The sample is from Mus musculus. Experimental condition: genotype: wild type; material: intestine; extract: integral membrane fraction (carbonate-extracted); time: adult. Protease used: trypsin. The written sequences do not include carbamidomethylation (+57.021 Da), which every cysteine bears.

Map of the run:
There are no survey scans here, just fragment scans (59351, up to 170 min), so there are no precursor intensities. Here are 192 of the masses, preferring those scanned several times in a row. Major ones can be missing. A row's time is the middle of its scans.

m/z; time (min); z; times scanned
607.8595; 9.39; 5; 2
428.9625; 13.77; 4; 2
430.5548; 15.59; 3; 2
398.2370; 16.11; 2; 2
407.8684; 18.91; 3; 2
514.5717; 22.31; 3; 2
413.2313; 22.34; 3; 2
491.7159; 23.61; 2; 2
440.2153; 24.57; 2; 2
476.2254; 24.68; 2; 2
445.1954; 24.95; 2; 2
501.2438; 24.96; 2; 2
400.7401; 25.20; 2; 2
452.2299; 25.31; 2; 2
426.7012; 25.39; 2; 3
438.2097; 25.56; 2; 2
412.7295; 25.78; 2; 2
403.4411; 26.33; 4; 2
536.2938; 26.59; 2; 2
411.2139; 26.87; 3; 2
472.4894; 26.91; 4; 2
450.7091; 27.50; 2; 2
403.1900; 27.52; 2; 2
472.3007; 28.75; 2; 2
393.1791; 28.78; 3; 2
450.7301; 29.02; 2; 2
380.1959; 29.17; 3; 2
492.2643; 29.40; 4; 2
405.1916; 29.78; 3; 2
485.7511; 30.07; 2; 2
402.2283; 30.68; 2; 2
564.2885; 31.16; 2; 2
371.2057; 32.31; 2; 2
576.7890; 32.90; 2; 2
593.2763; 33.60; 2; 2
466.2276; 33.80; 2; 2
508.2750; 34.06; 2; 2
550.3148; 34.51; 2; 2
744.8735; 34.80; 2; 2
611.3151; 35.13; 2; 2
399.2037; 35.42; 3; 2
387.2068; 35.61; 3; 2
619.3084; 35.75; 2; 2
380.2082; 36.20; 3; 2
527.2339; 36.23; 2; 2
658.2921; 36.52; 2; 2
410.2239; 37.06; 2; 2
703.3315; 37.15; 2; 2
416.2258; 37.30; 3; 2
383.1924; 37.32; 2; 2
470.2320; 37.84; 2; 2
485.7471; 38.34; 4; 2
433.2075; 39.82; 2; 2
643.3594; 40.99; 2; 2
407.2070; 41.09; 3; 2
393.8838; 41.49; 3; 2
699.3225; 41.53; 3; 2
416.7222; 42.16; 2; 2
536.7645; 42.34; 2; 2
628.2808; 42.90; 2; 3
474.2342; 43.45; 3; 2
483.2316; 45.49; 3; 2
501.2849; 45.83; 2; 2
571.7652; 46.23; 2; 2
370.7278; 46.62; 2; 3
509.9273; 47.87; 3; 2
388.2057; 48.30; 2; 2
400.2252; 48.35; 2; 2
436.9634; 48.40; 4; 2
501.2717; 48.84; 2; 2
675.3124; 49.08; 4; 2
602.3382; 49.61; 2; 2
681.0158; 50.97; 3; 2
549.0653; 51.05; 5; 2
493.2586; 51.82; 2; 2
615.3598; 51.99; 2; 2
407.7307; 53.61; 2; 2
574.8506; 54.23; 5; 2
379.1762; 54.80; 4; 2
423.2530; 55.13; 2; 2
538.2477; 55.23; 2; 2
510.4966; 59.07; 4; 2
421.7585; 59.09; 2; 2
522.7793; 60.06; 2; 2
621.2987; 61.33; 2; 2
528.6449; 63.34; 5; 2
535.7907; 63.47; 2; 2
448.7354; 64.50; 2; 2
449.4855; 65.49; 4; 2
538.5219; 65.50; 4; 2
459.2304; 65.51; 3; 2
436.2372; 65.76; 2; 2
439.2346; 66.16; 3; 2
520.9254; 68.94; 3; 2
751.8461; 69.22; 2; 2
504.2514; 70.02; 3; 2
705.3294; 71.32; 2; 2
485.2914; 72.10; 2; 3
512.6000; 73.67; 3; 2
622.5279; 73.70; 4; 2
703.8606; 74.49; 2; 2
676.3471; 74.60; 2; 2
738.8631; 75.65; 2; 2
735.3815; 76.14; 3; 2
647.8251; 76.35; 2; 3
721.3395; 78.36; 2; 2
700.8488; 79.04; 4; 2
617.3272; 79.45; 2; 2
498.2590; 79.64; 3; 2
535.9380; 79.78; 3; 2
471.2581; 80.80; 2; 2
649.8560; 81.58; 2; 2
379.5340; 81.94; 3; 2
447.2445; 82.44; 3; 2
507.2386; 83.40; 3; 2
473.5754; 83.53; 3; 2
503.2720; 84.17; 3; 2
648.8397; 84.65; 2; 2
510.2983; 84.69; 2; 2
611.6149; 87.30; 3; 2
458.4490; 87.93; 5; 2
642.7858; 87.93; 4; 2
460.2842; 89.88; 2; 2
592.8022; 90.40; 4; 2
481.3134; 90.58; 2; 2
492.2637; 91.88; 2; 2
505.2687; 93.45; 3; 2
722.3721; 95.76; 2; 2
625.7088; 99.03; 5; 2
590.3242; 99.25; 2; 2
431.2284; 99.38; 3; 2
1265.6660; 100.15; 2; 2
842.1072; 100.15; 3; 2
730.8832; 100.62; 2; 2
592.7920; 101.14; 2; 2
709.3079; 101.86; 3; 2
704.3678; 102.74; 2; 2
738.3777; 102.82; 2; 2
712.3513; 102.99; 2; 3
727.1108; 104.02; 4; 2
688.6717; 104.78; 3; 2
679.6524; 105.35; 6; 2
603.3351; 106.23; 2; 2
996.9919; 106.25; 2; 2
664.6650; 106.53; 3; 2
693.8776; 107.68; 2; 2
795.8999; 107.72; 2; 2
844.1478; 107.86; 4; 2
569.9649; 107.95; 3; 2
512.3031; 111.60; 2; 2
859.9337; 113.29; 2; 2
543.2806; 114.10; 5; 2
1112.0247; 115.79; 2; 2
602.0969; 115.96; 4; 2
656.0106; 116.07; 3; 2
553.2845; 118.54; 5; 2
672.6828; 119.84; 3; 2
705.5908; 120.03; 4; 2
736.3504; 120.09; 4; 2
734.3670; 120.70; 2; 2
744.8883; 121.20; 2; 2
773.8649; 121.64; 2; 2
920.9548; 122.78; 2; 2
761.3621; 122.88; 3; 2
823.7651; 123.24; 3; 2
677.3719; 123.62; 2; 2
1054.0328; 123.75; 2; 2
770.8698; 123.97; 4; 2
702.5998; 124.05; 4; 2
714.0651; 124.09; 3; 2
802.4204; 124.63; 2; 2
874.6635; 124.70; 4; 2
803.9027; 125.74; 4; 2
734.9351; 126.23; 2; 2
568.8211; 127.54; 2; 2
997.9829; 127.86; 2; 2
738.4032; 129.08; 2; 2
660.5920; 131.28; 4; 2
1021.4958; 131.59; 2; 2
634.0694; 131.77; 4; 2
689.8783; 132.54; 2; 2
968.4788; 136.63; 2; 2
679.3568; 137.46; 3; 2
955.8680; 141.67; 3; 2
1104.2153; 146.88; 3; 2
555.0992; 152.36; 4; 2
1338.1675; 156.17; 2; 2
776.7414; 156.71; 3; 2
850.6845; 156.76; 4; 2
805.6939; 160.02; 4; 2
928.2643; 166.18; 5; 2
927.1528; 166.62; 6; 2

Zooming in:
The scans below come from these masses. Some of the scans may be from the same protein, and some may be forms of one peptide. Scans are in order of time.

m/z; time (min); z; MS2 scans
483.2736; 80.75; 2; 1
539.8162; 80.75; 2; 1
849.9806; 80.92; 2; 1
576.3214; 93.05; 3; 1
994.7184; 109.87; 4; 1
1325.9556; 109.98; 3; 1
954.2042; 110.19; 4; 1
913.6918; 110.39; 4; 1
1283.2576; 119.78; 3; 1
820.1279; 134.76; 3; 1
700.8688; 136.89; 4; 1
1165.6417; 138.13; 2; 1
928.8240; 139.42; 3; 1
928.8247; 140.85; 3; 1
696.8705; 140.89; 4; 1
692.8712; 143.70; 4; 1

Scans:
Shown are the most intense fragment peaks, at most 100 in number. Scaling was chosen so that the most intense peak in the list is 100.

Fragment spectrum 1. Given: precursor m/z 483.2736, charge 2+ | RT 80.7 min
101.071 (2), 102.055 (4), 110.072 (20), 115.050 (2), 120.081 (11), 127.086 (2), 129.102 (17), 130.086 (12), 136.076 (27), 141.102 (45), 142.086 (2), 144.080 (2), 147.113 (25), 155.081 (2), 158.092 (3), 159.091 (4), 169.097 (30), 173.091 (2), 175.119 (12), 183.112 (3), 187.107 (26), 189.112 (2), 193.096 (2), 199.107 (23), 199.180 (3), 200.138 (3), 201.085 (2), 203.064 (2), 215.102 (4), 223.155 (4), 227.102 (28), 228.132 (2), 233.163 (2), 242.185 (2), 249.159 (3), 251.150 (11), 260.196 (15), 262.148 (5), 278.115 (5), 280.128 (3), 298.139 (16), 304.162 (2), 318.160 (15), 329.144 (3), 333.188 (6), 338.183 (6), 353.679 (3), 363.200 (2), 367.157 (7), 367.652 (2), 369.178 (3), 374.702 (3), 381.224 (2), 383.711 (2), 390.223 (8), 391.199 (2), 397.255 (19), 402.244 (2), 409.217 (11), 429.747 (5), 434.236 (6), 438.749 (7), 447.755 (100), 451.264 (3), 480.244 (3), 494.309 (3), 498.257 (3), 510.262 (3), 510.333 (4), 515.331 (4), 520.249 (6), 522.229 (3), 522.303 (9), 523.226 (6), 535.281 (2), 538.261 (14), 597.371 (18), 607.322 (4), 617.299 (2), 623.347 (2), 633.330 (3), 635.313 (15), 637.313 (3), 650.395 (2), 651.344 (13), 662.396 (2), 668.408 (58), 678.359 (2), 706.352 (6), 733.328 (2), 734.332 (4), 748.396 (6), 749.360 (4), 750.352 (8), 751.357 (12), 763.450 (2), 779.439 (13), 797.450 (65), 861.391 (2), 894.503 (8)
Fragment annotation: 147.113 y1 +K; 260.196 y2 +I; 397.255 y3 +H; 597.371 y5 +SI; 668.408 y6 +A; 797.450 y7 +E; 894.503 y8 +P; 447.755 y8(2+); 169.097 b2 +AP; 298.139 b3 +E; 369.178 b4 +A; 706.352 b7 +SIH; 353.679 b7(2+); 129.102 y1-H2O; 130.086 y1-NH3; 242.185 y2-H2O; 650.395 y6-H2O; 779.439 y7-H2O; 390.223 y7-H2O(2+); 438.749 y8-H2O(2+); 280.128 b3-H2O; 141.102 a2; 678.359 a7; 173.091 internal-EA-CO; 199.107 internal-PE-CO; 201.085 internal-EA; 223.155 internal-IH-CO; 227.102 internal-PE; 251.150 internal-IH; 338.183 internal-SIH; 409.217 internal-ASIH; 451.264 internal-SIHI; 498.257 internal-PEASI; 635.313 internal-PEASIH; 102.055 imm. E; 110.072 imm. H
Leading candidate: APEASIHIK, 99%

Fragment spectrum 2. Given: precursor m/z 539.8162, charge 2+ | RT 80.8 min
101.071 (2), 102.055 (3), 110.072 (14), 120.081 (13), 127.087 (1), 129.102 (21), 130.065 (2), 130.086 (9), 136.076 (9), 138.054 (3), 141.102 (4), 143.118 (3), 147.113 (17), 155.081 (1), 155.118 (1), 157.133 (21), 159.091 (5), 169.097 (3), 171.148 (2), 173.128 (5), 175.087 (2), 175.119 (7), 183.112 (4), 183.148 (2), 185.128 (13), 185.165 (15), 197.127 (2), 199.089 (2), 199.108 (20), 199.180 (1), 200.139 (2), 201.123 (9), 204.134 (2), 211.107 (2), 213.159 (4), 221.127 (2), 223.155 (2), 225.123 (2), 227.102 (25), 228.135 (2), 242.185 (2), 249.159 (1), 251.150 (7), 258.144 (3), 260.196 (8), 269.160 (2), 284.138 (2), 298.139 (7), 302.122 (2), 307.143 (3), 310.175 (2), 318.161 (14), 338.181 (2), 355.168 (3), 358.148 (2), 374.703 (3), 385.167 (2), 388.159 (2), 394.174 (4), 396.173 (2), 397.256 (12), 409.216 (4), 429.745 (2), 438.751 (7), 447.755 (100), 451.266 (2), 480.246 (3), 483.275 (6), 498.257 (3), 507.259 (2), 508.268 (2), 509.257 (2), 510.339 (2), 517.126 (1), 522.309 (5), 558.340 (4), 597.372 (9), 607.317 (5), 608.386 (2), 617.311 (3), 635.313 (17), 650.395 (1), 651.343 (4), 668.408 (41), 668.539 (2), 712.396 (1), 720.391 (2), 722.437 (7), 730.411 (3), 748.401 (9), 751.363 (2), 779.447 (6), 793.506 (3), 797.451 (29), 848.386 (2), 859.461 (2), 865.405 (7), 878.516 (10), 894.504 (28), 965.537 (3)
Against scan 1, the neutral mass is about 113.09 Da heavier. Recurring here: scan 1's y1, y2, y3, y5, y6, y7, y8 and y8(2+).
Fragment annotation: 147.113 y1 +K; 260.196 y2 +I; 397.256 y3 +H; 510.339 y4 +I; 597.372 y5 +S; 668.408 y6 +A; 797.451 y7 +E; 894.504 y8 +P; 447.755 y8(2+); 965.537 y9 +A; 483.275 y9(2+); 185.128 b2 +IA; 129.102 y1-H2O; 130.086 y1-NH3; 242.185 y2-H2O; 650.395 y6-H2O; 779.447 y7-H2O; 438.751 y8-H2O(2+); 157.133 a2; 141.102 internal-AP-CO; 169.097 internal-AP; 173.128 internal-SI-CO; 183.112 internal-SI-H2O; 199.108 internal-PE-CO; 201.123 internal-SI; 223.155 internal-IH-CO; 227.102 internal-PE; 251.150 internal-IH; 298.139 internal-APE; 338.181 internal-SIH; 451.266 internal-SIHI; 498.257 internal-PEASI; 635.313 internal-PEASIH; 102.055 imm. E; 110.072 imm. H
Leading candidate: IAPEASIHIK, 99%

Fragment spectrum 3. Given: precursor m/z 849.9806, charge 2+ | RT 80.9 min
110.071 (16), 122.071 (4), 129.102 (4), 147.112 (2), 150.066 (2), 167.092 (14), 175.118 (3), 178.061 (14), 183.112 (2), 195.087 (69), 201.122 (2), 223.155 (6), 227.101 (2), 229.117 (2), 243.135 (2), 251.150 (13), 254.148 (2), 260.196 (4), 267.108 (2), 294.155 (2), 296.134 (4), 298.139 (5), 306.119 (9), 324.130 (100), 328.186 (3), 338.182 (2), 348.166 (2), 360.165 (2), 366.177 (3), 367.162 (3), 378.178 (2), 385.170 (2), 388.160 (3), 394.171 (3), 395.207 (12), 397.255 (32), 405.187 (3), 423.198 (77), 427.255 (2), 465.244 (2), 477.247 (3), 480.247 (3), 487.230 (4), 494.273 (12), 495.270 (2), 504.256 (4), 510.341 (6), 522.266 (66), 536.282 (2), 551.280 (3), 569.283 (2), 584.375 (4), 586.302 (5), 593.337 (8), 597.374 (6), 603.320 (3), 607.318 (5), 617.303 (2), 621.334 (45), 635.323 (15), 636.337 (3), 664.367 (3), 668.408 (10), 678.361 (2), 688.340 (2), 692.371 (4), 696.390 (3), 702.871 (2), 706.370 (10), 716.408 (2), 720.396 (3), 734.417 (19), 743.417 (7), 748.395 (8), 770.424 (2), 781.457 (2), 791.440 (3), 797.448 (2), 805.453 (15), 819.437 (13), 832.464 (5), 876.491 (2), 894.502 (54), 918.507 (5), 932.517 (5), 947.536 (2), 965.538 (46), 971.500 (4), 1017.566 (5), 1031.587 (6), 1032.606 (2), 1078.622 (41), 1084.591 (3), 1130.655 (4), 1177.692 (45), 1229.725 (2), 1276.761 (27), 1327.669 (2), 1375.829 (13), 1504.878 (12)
Compared with scan 2, this peptide measures about 620.33 Da heavier. Recurring here: scan 2's y2, y3, y4, y5, y6, y7, y8 and y9. Moved by the same mass: that scan's b2 to 805.453 (b8 here).
Fragment annotation: 147.112 y1 +K; 260.196 y2 +I; 397.255 y3 +H; 510.341 y4 +I; 597.374 y5 +S; 668.408 y6 +A; 797.448 y7 +E; 894.502 y8 +P; 965.538 y9 +A; 1078.622 y10 +I; 1177.692 y11 +V; 1276.761 y12 +V; 1375.829 y13 +V; 1504.878 y14 +E; 195.087 b2 +GH; 324.130 b3 +E; 423.198 b4 +V; 522.266 b5 +V; 621.334 b6 +V; 734.417 b7 +I; 805.453 b8 +A; 129.102 y1-H2O; 876.491 y8-H2O; 947.536 y9-H2O; 306.119 b3-H2O; 405.187 b4-H2O; 504.256 b5-H2O; 603.320 b6-H2O; 716.408 b7-H2O; 586.302 b12-H2O(2+); 167.092 a2; 296.134 a3; 494.273 a5; 593.337 a6; 183.112 internal-SI-H2O; 201.122 internal-SI; 223.155 internal-IH-CO; 227.101 internal-PE; 229.117 internal-EV; 251.150 internal-IH; 267.108 internal-HE; 298.139 internal-APE; 328.186 internal-EVV; 338.182 internal-SIH; 348.166 internal-HEV-H2O; 366.177 internal-HEV; 385.170 internal-PEAS; 427.255 internal-EVVV; 465.244 internal-HEVV; 110.071 imm. H
Leading candidate: GHEVVVIAPEASIHIK, 99%

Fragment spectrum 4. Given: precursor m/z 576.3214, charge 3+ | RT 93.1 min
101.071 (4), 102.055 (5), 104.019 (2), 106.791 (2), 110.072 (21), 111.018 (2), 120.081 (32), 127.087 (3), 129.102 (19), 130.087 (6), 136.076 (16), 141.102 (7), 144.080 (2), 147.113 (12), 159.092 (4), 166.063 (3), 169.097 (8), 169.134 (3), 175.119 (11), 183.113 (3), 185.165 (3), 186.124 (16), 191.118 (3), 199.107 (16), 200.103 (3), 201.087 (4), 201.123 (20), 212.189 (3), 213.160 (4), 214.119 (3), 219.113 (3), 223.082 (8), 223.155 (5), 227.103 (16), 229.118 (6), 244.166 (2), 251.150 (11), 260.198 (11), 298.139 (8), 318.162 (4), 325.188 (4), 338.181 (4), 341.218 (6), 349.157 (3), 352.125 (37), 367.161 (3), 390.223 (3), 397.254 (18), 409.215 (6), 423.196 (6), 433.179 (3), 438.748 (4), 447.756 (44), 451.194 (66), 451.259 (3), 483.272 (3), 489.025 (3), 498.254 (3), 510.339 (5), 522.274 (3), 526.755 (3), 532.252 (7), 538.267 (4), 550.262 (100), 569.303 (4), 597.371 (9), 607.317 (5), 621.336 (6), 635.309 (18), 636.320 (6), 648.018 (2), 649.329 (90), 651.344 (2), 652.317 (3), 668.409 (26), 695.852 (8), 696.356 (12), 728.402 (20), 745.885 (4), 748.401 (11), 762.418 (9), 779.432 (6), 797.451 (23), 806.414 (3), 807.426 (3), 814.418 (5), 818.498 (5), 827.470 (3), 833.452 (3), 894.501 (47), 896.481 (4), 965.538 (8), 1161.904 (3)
Against scan 3, the neutral mass is about 28.00 Da heavier. Recurring here: scan 3's y2, y3, y4, y5, y6, y7, y8 and y9. Shifted by that mass: scan 3's b2 to 223.082, b3 to 352.125, b4 to 451.194, b5 to 550.262, b6 to 649.329.
Fragment annotation: 147.113 y1 +K; 260.198 y2 +I; 397.254 y3 +H; 510.339 y4 +I; 597.371 y5 +S; 668.409 y6 +A; 797.451 y7 +E; 894.501 y8 +P; 447.756 y8(2+); 965.538 y9 +A; 483.272 y9(2+); 223.082 b2 +(fo)-GH; 352.125 b3 +E; 451.194 b4 +V; 550.262 b5 +V; 649.329 b6 +V; 762.418 b7 +I; 833.452 b8 +A; 129.102 y1-H2O; 130.087 y1-NH3; 779.432 y7-H2O; 390.223 y7-H2O(2+); 438.748 y8-H2O(2+); 433.179 b4-H2O; 532.252 b5-H2O; 423.196 a4; 621.336 a6; 141.102 internal-AP-CO; 169.097 internal-AP; 183.113 internal-SI-H2O; 185.165 internal-VI-CO; 199.107 internal-PE-CO; 201.087 internal-EA; 201.123 internal-SI; 213.160 internal-VI; 223.155 internal-IH-CO; 227.103 internal-PE; 229.118 internal-EV; 251.150 internal-IH; 298.139 internal-APE; 338.181 internal-SIH; 409.215 internal-ASIH; 498.254 internal-PEASI; 635.309 internal-PEASIH; 102.055 imm. E; 110.072 imm. H
Leading candidate: (fo)-GHEVVVIAPEASIHIK, 90%

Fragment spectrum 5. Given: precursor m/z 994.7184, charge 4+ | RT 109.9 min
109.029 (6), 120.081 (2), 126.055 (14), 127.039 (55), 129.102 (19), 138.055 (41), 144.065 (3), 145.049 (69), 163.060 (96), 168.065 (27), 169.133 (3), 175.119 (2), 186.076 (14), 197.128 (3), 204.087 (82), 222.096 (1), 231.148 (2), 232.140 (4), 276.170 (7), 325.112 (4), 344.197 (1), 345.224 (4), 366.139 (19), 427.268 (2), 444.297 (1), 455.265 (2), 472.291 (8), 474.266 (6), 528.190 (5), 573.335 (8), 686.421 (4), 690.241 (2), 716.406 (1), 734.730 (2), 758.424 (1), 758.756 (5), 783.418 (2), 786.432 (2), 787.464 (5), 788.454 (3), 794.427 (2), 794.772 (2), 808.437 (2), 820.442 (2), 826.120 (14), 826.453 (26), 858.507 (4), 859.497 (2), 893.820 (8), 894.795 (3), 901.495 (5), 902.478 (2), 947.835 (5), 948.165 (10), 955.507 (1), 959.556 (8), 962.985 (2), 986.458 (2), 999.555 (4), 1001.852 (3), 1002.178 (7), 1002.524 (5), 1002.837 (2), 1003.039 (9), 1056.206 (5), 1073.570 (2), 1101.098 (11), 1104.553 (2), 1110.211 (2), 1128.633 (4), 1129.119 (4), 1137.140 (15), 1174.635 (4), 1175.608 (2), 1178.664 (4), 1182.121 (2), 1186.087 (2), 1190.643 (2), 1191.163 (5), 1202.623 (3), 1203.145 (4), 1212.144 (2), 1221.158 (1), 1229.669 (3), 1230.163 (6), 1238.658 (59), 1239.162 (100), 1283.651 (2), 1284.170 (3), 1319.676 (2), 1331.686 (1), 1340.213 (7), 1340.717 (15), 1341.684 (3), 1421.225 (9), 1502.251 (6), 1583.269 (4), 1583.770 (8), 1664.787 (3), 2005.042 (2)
Fragment annotation: 175.119 y1 +R; 232.140 y2 +G; 345.224 y3 +L; 474.266 y4 +E; 573.335 y5 +V; 686.421 y6 +L; 787.464 y7 +T; 858.507 y8 +A; 959.556 y9 +T; 901.495 y16(2+); 999.555 y18(2+) +PV; 276.170 b2 +KF; 472.291 b4 +PV; 716.406 b6 +PF; 794.427 b14(2+); 455.265 b4-NH3; 826.453 b7-H2O; 444.297 a4; 138.055 HexNAc fragment oxonium; 144.065 HexNAc fragment oxonium; 168.065 HexNAc-2H2O oxonium; 186.076 HexNAc-H2O oxonium; 204.087 HexNAc oxonium; 366.139 HexHexNAc oxonium; 528.190 Hex2HexNAc oxonium; 758.424 Y0(3+); 826.120 Y1(3+); 893.820 Y2(3+); 947.835 Y3(3+); 1001.852 Y4(3+); 1137.140 Y0(2+); 1238.658 Y1(2+); 1340.213 Y2(2+); 1421.225 Y3(2+); 1502.251 Y4(2+); 169.133 internal-PV-CO; 197.128 internal-PV; 344.197 internal-FPV; 120.081 imm. F; 948.165 Y3(3+) 13C; 1002.178 Y4(3+) 13C; 1239.162 Y1(2+) 13C; 1340.717 Y2(2+) 13C
Leading candidate: KFPVPFQKEN(HexNAc2Hex8)VTATLVELGR, 90%

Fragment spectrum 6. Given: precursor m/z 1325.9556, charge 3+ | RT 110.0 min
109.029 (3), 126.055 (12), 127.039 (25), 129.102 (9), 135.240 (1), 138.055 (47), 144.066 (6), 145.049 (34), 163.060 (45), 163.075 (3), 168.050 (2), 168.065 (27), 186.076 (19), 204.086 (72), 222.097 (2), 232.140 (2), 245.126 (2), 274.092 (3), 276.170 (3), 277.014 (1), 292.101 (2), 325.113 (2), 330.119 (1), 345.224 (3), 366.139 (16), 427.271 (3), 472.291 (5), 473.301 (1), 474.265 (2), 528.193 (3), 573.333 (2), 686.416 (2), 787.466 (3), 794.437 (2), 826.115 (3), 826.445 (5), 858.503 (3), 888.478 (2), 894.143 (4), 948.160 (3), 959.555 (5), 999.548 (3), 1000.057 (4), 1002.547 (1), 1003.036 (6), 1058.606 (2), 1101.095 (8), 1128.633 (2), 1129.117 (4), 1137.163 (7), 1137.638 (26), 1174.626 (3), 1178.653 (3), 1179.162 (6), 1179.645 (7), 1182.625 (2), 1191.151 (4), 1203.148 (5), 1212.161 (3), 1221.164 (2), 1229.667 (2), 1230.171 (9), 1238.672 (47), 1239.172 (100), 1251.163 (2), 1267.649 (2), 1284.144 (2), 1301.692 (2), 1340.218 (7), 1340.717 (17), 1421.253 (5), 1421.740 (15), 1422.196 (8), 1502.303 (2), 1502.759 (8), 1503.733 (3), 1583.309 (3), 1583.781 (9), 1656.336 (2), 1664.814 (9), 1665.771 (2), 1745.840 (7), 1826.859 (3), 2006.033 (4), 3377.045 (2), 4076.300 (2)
Fragment annotation: 232.140 y2 +GR; 345.224 y3 +L; 474.265 y4 +E; 573.333 y5 +V; 686.416 y6 +L; 787.466 y7 +T; 858.503 y8 +A; 959.555 y9 +T; 1058.606 y10 +V; 1301.692 y12 +EN; 999.548 y18(2+); 276.170 b2 +KF; 472.291 b4 +PV; 794.437 b14(2+); 138.055 HexNAc fragment oxonium; 144.066 HexNAc fragment oxonium; 168.065 HexNAc-2H2O oxonium; 186.076 HexNAc-H2O oxonium; 204.086 HexNAc oxonium; 366.139 HexHexNAc oxonium; 528.193 Hex2HexNAc oxonium; 826.115 Y1(3+); 1238.672 Y1(2+); 1340.218 Y2(2+); 1421.253 Y3(2+); 1583.309 Y5(2+); 826.445 Y1(3+) 13C; 1000.057 y18(2+) 13C; 1239.172 Y1(2+) 13C; 1340.717 Y2(2+) 13C
Leading candidate: KFPVPFQKENVTATLVELGR carrying about 1703 Da of N-glycan of unsettled composition, 90%

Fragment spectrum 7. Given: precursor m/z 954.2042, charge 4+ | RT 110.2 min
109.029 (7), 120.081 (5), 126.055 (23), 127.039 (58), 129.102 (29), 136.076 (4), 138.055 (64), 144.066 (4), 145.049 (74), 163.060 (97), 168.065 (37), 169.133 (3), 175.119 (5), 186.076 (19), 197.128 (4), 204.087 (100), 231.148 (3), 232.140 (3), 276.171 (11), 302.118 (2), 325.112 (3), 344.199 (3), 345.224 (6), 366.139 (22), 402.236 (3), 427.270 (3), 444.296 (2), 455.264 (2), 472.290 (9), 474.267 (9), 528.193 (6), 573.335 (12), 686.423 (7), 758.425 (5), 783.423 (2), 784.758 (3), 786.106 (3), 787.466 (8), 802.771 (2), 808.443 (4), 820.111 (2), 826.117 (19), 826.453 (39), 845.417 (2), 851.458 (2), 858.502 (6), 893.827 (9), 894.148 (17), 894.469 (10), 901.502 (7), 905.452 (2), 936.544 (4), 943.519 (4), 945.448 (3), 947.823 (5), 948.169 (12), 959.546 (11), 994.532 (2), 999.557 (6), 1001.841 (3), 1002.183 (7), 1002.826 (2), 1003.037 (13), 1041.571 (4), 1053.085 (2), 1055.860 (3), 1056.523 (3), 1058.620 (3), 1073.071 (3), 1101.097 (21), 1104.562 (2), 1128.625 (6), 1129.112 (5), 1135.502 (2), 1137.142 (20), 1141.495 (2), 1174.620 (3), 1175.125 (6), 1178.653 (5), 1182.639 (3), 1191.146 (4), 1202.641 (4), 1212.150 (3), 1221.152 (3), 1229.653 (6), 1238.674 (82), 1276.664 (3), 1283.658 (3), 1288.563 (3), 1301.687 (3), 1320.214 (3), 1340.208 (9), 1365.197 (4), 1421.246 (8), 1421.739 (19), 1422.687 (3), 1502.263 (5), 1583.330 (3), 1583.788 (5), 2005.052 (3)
Fragment annotation: 175.119 y1 +R; 232.140 y2 +G; 345.224 y3 +L; 474.267 y4 +E; 573.335 y5 +V; 686.423 y6 +L; 787.466 y7 +T; 858.502 y8 +A; 959.546 y9 +T; 1058.620 y10 +V; 1301.687 y12 +EN; 901.502 y16(2+); 999.557 y18(2+) +PV; 276.171 b2 +KF; 472.290 b4 +PV; 455.264 b4-NH3; 826.453 b7-H2O; 1041.571 b19-NH3(2+); 444.296 a4; 138.055 HexNAc fragment oxonium; 144.066 HexNAc fragment oxonium; 168.065 HexNAc-2H2O oxonium; 186.076 HexNAc-H2O oxonium; 204.087 HexNAc oxonium; 366.139 HexHexNAc oxonium; 528.193 Hex2HexNAc oxonium; 758.425 Y0(3+); 826.117 Y1(3+); 947.823 Y3(3+); 1001.841 Y4(3+); 1055.860 Y5(3+); 1137.142 Y0(2+); 1238.674 Y1(2+); 1340.208 Y2(2+); 1421.246 Y3(2+); 1502.263 Y4(2+); 169.133 internal-PV-CO; 197.128 internal-PV; 344.199 internal-FPV; 120.081 imm. F; 1002.183 Y4(3+) 13C; 1421.739 Y3(2+) 13C
Leading candidate: KFPVPFQKEN(HexNAc2Hex7)VTATLVELGR, 90%

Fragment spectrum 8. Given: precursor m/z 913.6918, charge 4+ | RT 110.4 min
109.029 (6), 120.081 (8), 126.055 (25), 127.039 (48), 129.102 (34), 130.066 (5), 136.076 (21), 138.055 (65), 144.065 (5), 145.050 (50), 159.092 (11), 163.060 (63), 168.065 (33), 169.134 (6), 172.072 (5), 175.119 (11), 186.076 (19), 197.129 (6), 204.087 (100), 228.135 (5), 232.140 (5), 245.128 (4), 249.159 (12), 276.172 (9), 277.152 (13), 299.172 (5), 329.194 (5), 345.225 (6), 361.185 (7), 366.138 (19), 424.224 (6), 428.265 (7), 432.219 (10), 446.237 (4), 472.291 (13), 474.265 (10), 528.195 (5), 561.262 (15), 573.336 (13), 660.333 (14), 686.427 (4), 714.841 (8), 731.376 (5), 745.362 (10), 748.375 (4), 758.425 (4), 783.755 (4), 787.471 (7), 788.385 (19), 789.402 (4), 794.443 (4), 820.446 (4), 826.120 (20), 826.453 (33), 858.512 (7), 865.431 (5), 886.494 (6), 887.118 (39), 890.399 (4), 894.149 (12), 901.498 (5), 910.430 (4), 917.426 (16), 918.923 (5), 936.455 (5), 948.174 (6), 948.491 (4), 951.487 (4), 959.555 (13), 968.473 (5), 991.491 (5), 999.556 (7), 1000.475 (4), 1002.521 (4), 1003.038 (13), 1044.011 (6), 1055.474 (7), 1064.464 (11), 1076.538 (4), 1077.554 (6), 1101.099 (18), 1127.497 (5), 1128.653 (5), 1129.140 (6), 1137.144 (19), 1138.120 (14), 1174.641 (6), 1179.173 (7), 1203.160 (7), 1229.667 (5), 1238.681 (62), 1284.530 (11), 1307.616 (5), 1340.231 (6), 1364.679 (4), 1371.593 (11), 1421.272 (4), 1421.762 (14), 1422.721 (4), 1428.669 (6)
Fragment annotation: 175.119 y1 +R; 232.140 y2 +G; 345.225 y3 +L; 474.265 y4 +E; 573.336 y5 +V; 686.427 y6 +L; 787.471 y7 +T; 858.512 y8 +A; 959.555 y9 +T; 901.498 y16(2+); 999.556 y18(2+) +PV; 276.172 b2 +KF; 472.291 b4 +PV; 794.443 b14(2+); 228.135 b4-NH3(2+); 826.453 b7-H2O; 138.055 HexNAc fragment oxonium; 144.065 HexNAc fragment oxonium; 168.065 HexNAc-2H2O oxonium; 186.076 HexNAc-H2O oxonium; 204.087 HexNAc oxonium; 366.138 HexHexNAc oxonium; 528.195 Hex2HexNAc oxonium; 758.425 Y0(3+); 826.120 Y1(3+); 1137.144 Y0(2+); 1238.681 Y1(2+); 1340.231 Y2(2+); 169.134 internal-PV-CO; 197.129 internal-PV; 245.128 internal-FP; 120.081 imm. F
Leading candidate: KFPVPFQKEN(HexNAc2Hex6)VTATLVELGR, 90%

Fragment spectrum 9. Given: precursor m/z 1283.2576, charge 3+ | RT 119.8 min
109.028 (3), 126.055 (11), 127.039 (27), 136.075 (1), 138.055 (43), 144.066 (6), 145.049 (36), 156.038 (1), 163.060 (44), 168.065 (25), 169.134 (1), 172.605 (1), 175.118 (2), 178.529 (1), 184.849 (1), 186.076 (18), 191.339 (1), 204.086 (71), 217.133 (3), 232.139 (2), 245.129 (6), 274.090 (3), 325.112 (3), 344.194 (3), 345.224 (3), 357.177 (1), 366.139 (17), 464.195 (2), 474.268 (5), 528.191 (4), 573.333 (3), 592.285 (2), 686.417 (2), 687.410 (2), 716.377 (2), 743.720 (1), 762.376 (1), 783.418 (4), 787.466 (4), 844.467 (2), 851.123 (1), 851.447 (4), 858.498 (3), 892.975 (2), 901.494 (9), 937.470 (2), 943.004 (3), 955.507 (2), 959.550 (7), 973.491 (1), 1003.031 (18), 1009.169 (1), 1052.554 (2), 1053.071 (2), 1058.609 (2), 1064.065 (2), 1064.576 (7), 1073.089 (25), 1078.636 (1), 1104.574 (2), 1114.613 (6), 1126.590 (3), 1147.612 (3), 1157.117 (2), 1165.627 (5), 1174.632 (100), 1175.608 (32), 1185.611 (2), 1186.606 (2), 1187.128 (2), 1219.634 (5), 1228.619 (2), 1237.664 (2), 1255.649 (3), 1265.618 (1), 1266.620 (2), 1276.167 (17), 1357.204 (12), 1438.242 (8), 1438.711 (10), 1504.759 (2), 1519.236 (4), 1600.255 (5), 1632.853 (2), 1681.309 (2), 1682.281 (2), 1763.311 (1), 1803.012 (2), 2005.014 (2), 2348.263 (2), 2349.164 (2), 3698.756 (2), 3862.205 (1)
Fragment annotation: 175.118 y1 +R; 232.139 y2 +G; 345.224 y3 +L; 474.268 y4 +E; 573.333 y5 +V; 686.417 y6 +L; 787.466 y7 +T; 858.498 y8 +A; 959.550 y9 +T; 1058.609 y10 +V; 901.494 y16(2+); 245.129 b2 +FP; 344.194 b3 +V; 716.377 b6 +PFQ; 844.467 b7 +K; 1186.606 b10 +ENV; 892.975 y16-NH3(2+); 955.507 b8-H2O; 217.133 a2; 138.055 HexNAc fragment oxonium; 144.066 HexNAc fragment oxonium; 168.065 HexNAc-2H2O oxonium; 186.076 HexNAc-H2O oxonium; 204.086 HexNAc oxonium; 366.139 HexHexNAc oxonium; 528.191 Hex2HexNAc oxonium; 783.418 Y1(3+); 851.123 Y2(3+); 1073.089 Y0(2+); 1174.632 Y1(2+); 1276.167 Y2(2+); 1357.204 Y3(2+); 1438.242 Y4(2+); 1519.236 Y5(2+); 2348.263 Y1
Leading candidate: FPVPFQKEN(HexNAc2Hex8)VTATLVELGR, 90%

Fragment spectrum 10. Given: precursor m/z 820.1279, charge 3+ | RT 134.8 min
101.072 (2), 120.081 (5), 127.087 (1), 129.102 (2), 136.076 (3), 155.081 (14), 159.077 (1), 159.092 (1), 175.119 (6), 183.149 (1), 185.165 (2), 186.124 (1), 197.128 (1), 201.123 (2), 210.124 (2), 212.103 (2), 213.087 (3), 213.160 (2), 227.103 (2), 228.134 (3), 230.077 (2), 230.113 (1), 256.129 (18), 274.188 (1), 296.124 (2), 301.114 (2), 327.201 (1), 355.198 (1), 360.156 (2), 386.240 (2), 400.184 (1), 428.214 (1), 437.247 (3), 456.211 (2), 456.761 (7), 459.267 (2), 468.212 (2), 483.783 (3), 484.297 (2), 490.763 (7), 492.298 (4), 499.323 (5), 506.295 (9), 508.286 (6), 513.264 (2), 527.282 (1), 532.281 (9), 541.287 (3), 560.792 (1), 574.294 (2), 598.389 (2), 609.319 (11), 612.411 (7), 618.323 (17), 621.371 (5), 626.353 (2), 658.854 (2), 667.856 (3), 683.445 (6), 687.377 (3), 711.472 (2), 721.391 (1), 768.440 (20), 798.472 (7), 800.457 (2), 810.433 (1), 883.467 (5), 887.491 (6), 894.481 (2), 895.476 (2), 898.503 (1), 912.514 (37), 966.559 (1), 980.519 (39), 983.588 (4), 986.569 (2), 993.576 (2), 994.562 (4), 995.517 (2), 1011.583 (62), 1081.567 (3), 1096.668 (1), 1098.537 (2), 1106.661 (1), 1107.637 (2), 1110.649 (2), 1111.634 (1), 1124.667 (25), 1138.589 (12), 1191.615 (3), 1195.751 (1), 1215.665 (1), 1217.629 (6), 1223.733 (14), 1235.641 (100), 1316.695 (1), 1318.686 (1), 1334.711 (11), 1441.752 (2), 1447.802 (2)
Fragment annotation: 175.119 y1 +R; 274.188 y2 +V; 437.247 y3 +Y; 508.286 y4 +A; 621.371 y5 +L; 768.440 y6 +F; 883.467 y7 +D; 980.519 y8 +P; 490.763 y8(2+); 1081.567 y9 +T; 541.287 y9(2+); 1138.589 y10 +G; 1235.641 y11 +P; 618.323 y11(2+); 1334.711 y12 +V; 667.856 y12(2+); 1447.802 y13 +I; 186.124 b2 +KG; 386.240 b4 +TV; 499.323 b5 +L; 612.411 b6 +L; 683.445 b7 +A; 798.472 b8 +D; 912.514 b9 +N; 456.761 b9(2+); 1011.583 b10 +V; 506.295 b10(2+); 1124.667 b11 +I; 1223.733 b12 +V; 532.281 y9-H2O(2+); 560.792 y10-H2O(2+); 1217.629 y11-H2O; 609.319 y11-H2O(2+); 1316.695 y12-H2O; 658.854 y12-H2O(2+); 993.576 b10-H2O; 994.562 b10-NH3; 1106.661 b11-H2O; 1107.637 b11-NH3; 983.588 a10; 1096.668 a11; 127.087 internal-PG-CO; 155.081 internal-PG; 159.077 internal-GT; 185.165 internal-VL-CO; 197.128 internal-VP; 201.123 internal-TV; 213.087 internal-PD; 213.160 internal-VL; 230.077 internal-DN; 256.129 internal-PGT; 301.114 internal-ADN; 327.201 internal-NVI; 355.198 internal-VPGT; 360.156 internal-PDF; 400.184 internal-ADNV; 468.212 internal-PGTPD; 120.081 imm. F; 136.076 imm. Y
Leading candidate: KGTVLLADNVIVPGTPDFLAYVR, 99%

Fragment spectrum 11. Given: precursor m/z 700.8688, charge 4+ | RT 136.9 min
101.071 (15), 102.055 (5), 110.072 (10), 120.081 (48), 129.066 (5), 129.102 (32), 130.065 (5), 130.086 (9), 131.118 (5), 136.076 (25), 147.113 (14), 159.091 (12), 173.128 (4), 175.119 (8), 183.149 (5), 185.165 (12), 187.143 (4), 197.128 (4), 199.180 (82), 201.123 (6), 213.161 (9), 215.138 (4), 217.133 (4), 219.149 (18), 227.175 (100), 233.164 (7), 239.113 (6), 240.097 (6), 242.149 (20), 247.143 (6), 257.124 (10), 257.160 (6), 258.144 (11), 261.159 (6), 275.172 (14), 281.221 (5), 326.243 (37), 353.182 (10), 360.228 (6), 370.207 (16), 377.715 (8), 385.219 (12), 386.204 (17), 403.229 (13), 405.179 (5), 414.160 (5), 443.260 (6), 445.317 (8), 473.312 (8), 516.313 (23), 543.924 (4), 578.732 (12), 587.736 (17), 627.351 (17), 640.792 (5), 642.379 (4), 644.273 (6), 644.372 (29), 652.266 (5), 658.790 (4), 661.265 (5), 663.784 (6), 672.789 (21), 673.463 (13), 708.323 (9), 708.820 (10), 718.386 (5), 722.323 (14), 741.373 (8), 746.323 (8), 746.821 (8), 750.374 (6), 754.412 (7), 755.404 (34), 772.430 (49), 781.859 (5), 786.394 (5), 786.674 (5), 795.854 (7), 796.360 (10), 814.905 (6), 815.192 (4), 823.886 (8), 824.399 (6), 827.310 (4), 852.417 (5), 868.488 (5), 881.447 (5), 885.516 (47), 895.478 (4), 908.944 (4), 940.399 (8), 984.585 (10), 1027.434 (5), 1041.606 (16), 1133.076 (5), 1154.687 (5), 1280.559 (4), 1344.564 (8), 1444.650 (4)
Fragment annotation: 147.113 y1 +K; 275.172 y2 +Q; 403.229 y3 +Q; 516.313 y4 +L; 644.372 y5 +Q; 772.430 y6 +Q; 885.516 y7 +I; 443.260 y7(2+); 984.585 y8 +V; 1041.606 y9 +G; 1154.687 y10 +L; 227.175 b2 +LL; 326.243 b3 +V; 473.312 b4 +F; 750.374 b13(2+); 823.886 b14(2+) +M(ox); 908.944 b16(2+) +LG; 129.102 y1-H2O; 130.086 y1-NH3; 257.160 y2-H2O; 258.144 y2-NH3; 385.219 y3-H2O; 386.204 y3-NH3; 627.351 y5-NH3; 755.404 y6-NH3; 868.488 y7-NH3; 741.373 b13-H2O(2+); 199.180 a2; 445.317 a4; 173.128 internal-LS-CO; 185.165 internal-LV-CO; 201.123 internal-LS; 213.161 internal-LV; 219.149 internal-VF-CO; 242.149 internal-IQ; 247.143 internal-VF; 257.124 internal-QQ; 360.228 internal-LVF; 370.207 internal-IQQ; 405.179 internal-SM(ox)LG; 101.071 imm. Q; 110.072 imm. H; 120.081 imm. F; 159.091 imm. W
Leading candidate: LLVFPM(ox)DGSHWLSM(ox)LGVIQQLQQK, 99%

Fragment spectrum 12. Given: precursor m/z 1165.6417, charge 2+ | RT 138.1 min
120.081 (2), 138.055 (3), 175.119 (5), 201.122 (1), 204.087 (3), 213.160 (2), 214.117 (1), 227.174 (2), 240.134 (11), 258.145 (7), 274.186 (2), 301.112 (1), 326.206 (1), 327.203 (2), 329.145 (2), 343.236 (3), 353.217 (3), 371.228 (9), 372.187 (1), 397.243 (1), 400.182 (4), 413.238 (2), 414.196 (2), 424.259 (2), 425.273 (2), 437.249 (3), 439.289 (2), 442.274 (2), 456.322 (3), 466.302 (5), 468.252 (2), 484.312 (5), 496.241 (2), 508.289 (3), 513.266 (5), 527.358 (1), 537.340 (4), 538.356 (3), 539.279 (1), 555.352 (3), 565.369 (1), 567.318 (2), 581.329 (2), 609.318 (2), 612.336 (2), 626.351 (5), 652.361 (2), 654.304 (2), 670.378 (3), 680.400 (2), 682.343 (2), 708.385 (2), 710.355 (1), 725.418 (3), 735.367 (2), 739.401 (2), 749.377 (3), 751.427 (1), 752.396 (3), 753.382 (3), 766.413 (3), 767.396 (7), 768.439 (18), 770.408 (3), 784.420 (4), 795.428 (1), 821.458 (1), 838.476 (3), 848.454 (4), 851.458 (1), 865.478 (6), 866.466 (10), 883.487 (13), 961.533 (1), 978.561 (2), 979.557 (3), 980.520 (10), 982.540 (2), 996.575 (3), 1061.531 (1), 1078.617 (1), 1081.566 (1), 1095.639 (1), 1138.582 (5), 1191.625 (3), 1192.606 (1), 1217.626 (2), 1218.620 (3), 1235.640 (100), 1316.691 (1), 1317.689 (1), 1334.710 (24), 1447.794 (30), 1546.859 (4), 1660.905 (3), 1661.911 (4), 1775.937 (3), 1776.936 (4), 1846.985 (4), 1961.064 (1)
Relative to scan 10, this peptide measures about 128.09 Da lighter. The peaks in common include scan 10's y3, y4, y6, y8, y9, y10, y11 and y12. Moved by the same mass: scan 10's b4 to 258.145 (b3 here), b5 to 371.228 (b4 here), b6 to 484.312 (b5 here), b7 to 555.352 (b6 here), b8 to 670.378 (b7 here).
Fragment annotation: 175.119 y1 +R; 274.186 y2 +V; 437.249 y3 +Y; 508.289 y4 +A; 768.439 y6 +FL; 980.520 y8 +PD; 1081.566 y9 +T; 1138.582 y10 +G; 1235.640 y11 +P; 1334.710 y12 +V; 1546.859 y14 +VI; 1660.905 y15 +N; 1775.937 y16 +D; 258.145 b3 +GTV; 371.228 b4 +L; 484.312 b5 +L; 555.352 b6 +A; 670.378 b7 +D; 784.420 b8 +N; 883.487 b9 +V; 996.575 b10 +I; 1095.639 b11 +V; 1217.626 y11-H2O; 1218.620 y11-NH3; 609.318 y11-H2O(2+); 1316.691 y12-H2O; 1317.689 y12-NH3; 240.134 b3-H2O; 353.217 b4-H2O; 466.302 b5-H2O; 537.340 b6-H2O; 652.361 b7-H2O; 766.413 b8-H2O; 767.396 b8-NH3; 865.478 b9-H2O; 866.466 b9-NH3; 978.561 b10-H2O; 1078.617 b11-NH3; 343.236 a4; 527.358 a6; 201.122 internal-TV; 213.160 internal-VL; 214.117 internal-NV; 227.174 internal-LL; 301.112 internal-ADN; 327.203 internal-NVI; 329.145 internal-DNV; 400.182 internal-ADNV; 413.238 internal-LLAD; 414.196 internal-LADN; 120.081 imm. F; 979.557 b10-H2O 13C; 1661.911 y15 13C; 1776.936 y16 13C
Leading candidate: GTVLLADNVIVPGTPDFLAYVR, 99%

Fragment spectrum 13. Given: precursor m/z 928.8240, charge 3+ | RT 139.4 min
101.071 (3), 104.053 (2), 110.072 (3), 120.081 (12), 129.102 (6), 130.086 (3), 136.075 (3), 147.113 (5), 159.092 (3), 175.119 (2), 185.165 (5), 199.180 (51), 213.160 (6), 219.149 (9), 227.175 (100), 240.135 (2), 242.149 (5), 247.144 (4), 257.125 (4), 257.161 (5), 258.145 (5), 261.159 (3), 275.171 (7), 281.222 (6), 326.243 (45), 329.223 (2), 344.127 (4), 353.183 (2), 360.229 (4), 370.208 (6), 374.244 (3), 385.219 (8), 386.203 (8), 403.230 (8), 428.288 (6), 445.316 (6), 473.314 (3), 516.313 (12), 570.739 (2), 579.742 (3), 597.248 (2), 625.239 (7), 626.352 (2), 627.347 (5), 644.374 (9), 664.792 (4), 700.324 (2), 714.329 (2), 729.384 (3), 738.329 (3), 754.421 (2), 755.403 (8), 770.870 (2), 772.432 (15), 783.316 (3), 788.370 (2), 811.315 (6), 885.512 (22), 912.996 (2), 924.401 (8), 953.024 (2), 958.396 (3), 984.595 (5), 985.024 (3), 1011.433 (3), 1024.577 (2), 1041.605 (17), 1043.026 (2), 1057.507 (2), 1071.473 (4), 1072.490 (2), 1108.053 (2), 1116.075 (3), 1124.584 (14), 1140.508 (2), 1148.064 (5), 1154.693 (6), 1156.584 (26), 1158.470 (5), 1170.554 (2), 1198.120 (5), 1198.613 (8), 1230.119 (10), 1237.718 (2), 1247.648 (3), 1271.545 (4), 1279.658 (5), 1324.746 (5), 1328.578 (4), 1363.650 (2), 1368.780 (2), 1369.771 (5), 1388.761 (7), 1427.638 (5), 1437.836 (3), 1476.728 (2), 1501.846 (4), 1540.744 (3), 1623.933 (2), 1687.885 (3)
Relative to scan 11, this peptide measures about 16.00 Da lighter. Shared peaks include that scan's y3, y4, y5, y6, y7, y8, y9 and y10.
Fragment annotation: 147.113 y1 +K; 275.171 y2 +Q; 403.230 y3 +Q; 516.313 y4 +L; 644.374 y5 +Q; 772.432 y6 +Q; 885.512 y7 +I; 984.595 y8 +V; 1041.605 y9 +G; 1154.693 y10 +L; 1388.761 y12 +SM(ox); 1501.846 y13 +L; 912.996 y15(2+) +HW; 985.024 y17(2+) +GS; 1108.053 y19(2+) +MD; 1156.584 y20(2+) +P; 1230.119 y21(2+) +F; 1279.658 y22(2+) +V; 227.175 b2 +LL; 326.243 b3 +V; 473.314 b4 +F; 129.102 y1-H2O; 130.086 y1-NH3; 257.161 y2-H2O; 258.145 y2-NH3; 385.219 y3-H2O; 386.203 y3-NH3; 627.347 y5-NH3; 755.403 y6-NH3; 1024.577 y9-NH3; 1437.836 y13-CH4SO; 1623.933 y14-CH4SO; 953.024 y17-CH4SO(2+); 1124.584 y20-CH4SO(2+); 1148.064 y20-NH3(2+); 1198.120 y21-CH4SO(2+); 1247.648 y22-CH4SO(2+); 199.180 a2; 445.316 a4; 185.165 internal-LV-CO; 213.160 internal-LV; 219.149 internal-VF-CO; 242.149 internal-IQ; 247.144 internal-VF; 257.125 internal-QQ; 344.127 internal-PMD; 360.229 internal-LVF; 370.208 internal-IQQ; 625.239 internal-PMDGSH; 101.071 imm. Q; 104.053 imm. M; 110.072 imm. H; 120.081 imm. F; 159.092 imm. W; 1198.613 y21-CH4SO(2+) 13C
Leading candidate: LLVFPMDGSHWLSM(ox)LGVIQQLQQK, 99%

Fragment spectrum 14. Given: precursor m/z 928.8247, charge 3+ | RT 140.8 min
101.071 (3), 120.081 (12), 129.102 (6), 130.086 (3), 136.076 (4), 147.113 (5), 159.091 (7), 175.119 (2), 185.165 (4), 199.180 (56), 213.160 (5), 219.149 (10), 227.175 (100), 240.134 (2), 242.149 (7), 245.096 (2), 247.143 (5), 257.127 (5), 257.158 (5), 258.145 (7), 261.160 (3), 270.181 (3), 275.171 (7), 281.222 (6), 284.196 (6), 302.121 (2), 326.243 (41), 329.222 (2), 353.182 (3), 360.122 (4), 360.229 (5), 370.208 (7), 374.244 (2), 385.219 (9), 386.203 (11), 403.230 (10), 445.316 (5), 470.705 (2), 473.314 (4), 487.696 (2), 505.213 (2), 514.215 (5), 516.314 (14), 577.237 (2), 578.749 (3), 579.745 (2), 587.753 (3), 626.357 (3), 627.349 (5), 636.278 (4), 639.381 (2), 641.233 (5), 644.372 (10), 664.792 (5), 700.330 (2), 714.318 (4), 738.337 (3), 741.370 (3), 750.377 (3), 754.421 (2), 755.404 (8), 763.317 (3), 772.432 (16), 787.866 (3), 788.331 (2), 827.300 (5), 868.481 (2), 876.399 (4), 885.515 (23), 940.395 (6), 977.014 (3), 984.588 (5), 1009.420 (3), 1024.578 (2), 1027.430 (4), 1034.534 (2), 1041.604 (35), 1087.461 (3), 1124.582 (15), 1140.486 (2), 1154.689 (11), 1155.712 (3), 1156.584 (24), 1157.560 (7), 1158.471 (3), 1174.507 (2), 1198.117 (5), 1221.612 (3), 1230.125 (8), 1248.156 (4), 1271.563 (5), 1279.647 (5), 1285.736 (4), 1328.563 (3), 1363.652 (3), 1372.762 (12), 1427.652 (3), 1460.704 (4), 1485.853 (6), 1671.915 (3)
Same precursor as scan 13. A modification may sit on another residue here, which would move the fragments between the two sites. The peaks in common include scan 13's y6, y7, y8, y9, y10, y20(2+), y21(2+) and y22(2+).
Fragment annotation: 147.113 y1 +K; 275.171 y2 +Q; 403.230 y3 +Q; 516.314 y4 +L; 644.372 y5 +Q; 772.432 y6 +Q; 885.515 y7 +I; 984.588 y8 +V; 1041.604 y9 +G; 1154.689 y10 +L; 1285.736 y11 +M; 1372.762 y12 +S; 1485.853 y13 +L; 1671.915 y14 +W; 977.014 y17(2+) +GSH; 1034.534 y18(2+) +D; 1156.584 y20(2+) +PM(ox); 1230.125 y21(2+) +F; 1279.647 y22(2+) +V; 227.175 b2 +LL; 326.243 b3 +V; 473.314 b4 +F; 750.377 b13(2+); 129.102 y1-H2O; 130.086 y1-NH3; 258.145 y2-NH3; 385.219 y3-H2O; 386.203 y3-NH3; 627.349 y5-NH3; 755.404 y6-NH3; 868.481 y7-NH3; 1024.578 y9-NH3; 1124.582 y20-CH4SO(2+); 1198.117 y21-CH4SO(2+); 1221.612 y21-NH3(2+); 741.370 b13-H2O(2+); 199.180 a2; 445.316 a4; 185.165 internal-LV-CO; 213.160 internal-LV; 219.149 internal-VF-CO; 242.149 internal-IQ; 245.096 internal-PM(ox); 247.143 internal-VF; 257.127 internal-QQ; 270.181 internal-LGV; 360.122 internal-PM(ox)D; 360.229 internal-LVF; 370.208 internal-IQQ; 641.233 internal-PM(ox)DGSH; 101.071 imm. Q; 120.081 imm. F; 159.091 imm. W
Leading candidate: LLVFPM(ox)DGSHWLSMLGVIQQLQQK, 99%

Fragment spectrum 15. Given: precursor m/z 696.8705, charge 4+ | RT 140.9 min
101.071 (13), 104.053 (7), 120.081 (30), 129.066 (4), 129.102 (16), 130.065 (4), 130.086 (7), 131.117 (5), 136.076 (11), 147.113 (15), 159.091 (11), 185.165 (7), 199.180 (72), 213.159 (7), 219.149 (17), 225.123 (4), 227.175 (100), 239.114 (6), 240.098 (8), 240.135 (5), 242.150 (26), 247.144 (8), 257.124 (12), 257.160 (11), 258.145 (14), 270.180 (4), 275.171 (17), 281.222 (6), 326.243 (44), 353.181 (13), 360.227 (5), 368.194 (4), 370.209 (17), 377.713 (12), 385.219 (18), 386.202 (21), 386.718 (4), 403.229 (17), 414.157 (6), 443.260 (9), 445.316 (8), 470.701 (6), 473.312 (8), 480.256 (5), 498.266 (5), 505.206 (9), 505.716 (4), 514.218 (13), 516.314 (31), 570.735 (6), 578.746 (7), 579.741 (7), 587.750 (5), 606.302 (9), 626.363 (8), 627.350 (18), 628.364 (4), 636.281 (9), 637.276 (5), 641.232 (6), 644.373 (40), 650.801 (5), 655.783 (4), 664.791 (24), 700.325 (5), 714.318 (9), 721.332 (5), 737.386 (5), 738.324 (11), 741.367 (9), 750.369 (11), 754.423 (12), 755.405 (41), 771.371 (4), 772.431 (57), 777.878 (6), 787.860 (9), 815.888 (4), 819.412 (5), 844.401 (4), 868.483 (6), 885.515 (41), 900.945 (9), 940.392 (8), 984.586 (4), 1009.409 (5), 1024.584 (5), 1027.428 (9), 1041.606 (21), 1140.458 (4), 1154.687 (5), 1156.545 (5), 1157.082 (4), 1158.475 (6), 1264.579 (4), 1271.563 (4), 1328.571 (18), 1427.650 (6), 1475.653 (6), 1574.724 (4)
The same neutral mass as scan 14, at another charge and at about the same time. The peaks in common include that scan's y3, y4, y5, y6, y7, y8, y9 and y10.
Fragment annotation: 147.113 y1 +K; 275.171 y2 +Q; 403.229 y3 +Q; 516.314 y4 +L; 644.373 y5 +Q; 772.431 y6 +Q; 386.718 y6(2+); 885.515 y7 +I; 443.260 y7(2+); 984.586 y8 +V; 1041.606 y9 +G; 1154.687 y10 +L; 227.175 b2 +LL; 326.243 b3 +V; 473.312 b4 +F; 750.369 b13(2+); 815.888 b14(2+) +M; 900.945 b16(2+) +LG; 129.102 y1-H2O; 130.086 y1-NH3; 257.160 y2-H2O; 258.145 y2-NH3; 385.219 y3-H2O; 386.202 y3-NH3; 627.350 y5-NH3; 755.405 y6-NH3; 868.483 y7-NH3; 1024.584 y9-NH3; 741.367 b13-H2O(2+); 199.180 a2; 445.316 a4; 185.165 internal-LV-CO; 213.159 internal-LV; 219.149 internal-VF-CO; 242.150 internal-IQ; 247.144 internal-VF; 257.124 internal-QQ; 270.180 internal-LGV; 360.227 internal-LVF; 370.209 internal-IQQ; 498.266 internal-QQLQ; 641.232 internal-PM(ox)DGSH; 101.071 imm. Q; 104.053 imm. M; 120.081 imm. F; 159.091 imm. W
Leading candidate: LLVFPM(ox)DGSHWLSMLGVIQQLQQK, 80%; alternatively LLVFPMDGSHWLSM(ox)LGVIQQLQQK, 20%

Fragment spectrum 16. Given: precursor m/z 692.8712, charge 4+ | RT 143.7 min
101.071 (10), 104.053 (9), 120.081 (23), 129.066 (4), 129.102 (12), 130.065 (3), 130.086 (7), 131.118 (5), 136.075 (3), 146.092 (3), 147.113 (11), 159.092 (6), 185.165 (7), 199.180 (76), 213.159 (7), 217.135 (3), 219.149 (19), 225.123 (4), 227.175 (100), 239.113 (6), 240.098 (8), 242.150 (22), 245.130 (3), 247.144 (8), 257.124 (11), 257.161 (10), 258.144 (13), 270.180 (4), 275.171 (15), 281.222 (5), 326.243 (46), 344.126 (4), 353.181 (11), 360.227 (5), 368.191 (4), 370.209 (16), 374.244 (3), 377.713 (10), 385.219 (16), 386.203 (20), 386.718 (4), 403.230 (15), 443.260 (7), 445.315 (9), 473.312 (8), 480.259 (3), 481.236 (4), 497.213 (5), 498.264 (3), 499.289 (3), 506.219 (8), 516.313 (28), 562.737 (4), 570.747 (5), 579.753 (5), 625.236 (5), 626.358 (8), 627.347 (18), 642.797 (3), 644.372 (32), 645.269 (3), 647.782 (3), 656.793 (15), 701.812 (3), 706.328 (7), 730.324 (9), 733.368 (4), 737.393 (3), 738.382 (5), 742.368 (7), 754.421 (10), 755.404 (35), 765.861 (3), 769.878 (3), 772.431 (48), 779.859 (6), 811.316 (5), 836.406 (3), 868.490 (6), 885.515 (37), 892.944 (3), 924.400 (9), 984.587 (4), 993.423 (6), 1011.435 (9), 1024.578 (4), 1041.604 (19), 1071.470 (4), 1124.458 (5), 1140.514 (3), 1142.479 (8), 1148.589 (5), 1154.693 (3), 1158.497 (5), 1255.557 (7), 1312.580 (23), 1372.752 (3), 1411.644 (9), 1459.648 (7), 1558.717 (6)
Against scan 13, the neutral mass is about 15.99 Da lighter. Shared peaks include scan 13's y3, y4, y5, y6, y7, y8, y9 and y10. Moved by the same mass, divided by the ion's charge: scan 13's y12 to 1372.752, y20(2+) to 1148.589.
Fragment annotation: 147.113 y1 +K; 275.171 y2 +Q; 403.230 y3 +Q; 516.313 y4 +L; 644.372 y5 +Q; 772.431 y6 +Q; 386.718 y6(2+); 885.515 y7 +I; 443.260 y7(2+); 984.587 y8 +V; 1041.604 y9 +G; 1154.693 y10 +L; 1372.752 y12 +SM; 1148.589 y20(2+); 227.175 b2 +LL; 326.243 b3 +V; 473.312 b4 +F; 742.368 b13(2+); 892.944 b16(2+) +MLG; 129.102 y1-H2O; 130.086 y1-NH3; 257.161 y2-H2O; 258.144 y2-NH3; 385.219 y3-H2O; 386.203 y3-NH3; 499.289 y4-NH3; 627.347 y5-NH3; 755.404 y6-NH3; 868.490 y7-NH3; 1024.578 y9-NH3; 733.368 b13-H2O(2+); 199.180 a2; 445.315 a4; 185.165 internal-LV-CO; 213.159 internal-LV; 217.135 internal-FP-CO; 219.149 internal-VF-CO; 242.150 internal-IQ; 245.130 internal-FP; 247.144 internal-VF; 257.124 internal-QQ; 270.180 internal-LGV; 344.126 internal-PMD; 360.227 internal-LVF; 370.209 internal-IQQ; 498.264 internal-QQLQ; 625.236 internal-PMDGSH; 101.071 imm. Q; 104.053 imm. M; 120.081 imm. F; 159.092 imm. W
Leading candidate: LLVFPMDGSHWLSMLGVIQQLQQK, 99%

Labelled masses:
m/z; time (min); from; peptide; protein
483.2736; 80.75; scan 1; APEASIHIK; Ugt1a1
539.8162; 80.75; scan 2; IAPEASIHIK; Ugt1a1
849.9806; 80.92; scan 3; GHEVVVIAPEASIHIK; Ugt1a1
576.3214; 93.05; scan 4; (fo)-GHEVVVIAPEASIHIK; Ugt1a1
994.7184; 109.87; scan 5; KFPVPFQKEN(HexNAc2Hex8)VTATLVELGR; Ugt1a1
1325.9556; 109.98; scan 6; KFPVPFQKENVTATLVELGR with an N-glycan of about 1703 Da, composition not settled; Ugt1a1
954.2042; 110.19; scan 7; KFPVPFQKEN(HexNAc2Hex7)VTATLVELGR; Ugt1a1
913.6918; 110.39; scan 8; KFPVPFQKEN(HexNAc2Hex6)VTATLVELGR; Ugt1a1
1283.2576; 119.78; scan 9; FPVPFQKEN(HexNAc2Hex8)VTATLVELGR; Ugt1a1
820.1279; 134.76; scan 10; KGTVLLADNVIVPGTPDFLAYVR; Comt
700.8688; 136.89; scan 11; LLVFPM(ox)DGSHWLSM(ox)LGVIQQLQQK; Ugt1a1
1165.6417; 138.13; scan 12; GTVLLADNVIVPGTPDFLAYVR; Comt
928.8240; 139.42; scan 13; LLVFPMDGSHWLSM(ox)LGVIQQLQQK; Ugt1a1
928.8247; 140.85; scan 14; LLVFPM(ox)DGSHWLSMLGVIQQLQQK; Ugt1a1
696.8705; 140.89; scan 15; LLVFPM(ox)DGSHWLSMLGVIQQLQQK (site uncertain); Ugt1a1
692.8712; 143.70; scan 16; LLVFPMDGSHWLSMLGVIQQLQQK; Ugt1a1

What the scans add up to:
- Scans 1, 2, 3, 4, 5, 6, 7, 8, 9, 11, 13, 14, 15 and 16: 6 peptides of UDP-glucuronosyltransferase 1A1 (Ugt1a1, Q63886). These scans cover residues 32-71 and 80-99 of its 535 residues.
- Scans 10 and 12: 2 peptides of Catechol O-methyltransferase (Comt, O88587). These scans cover residues 205-227 of its 265 residues.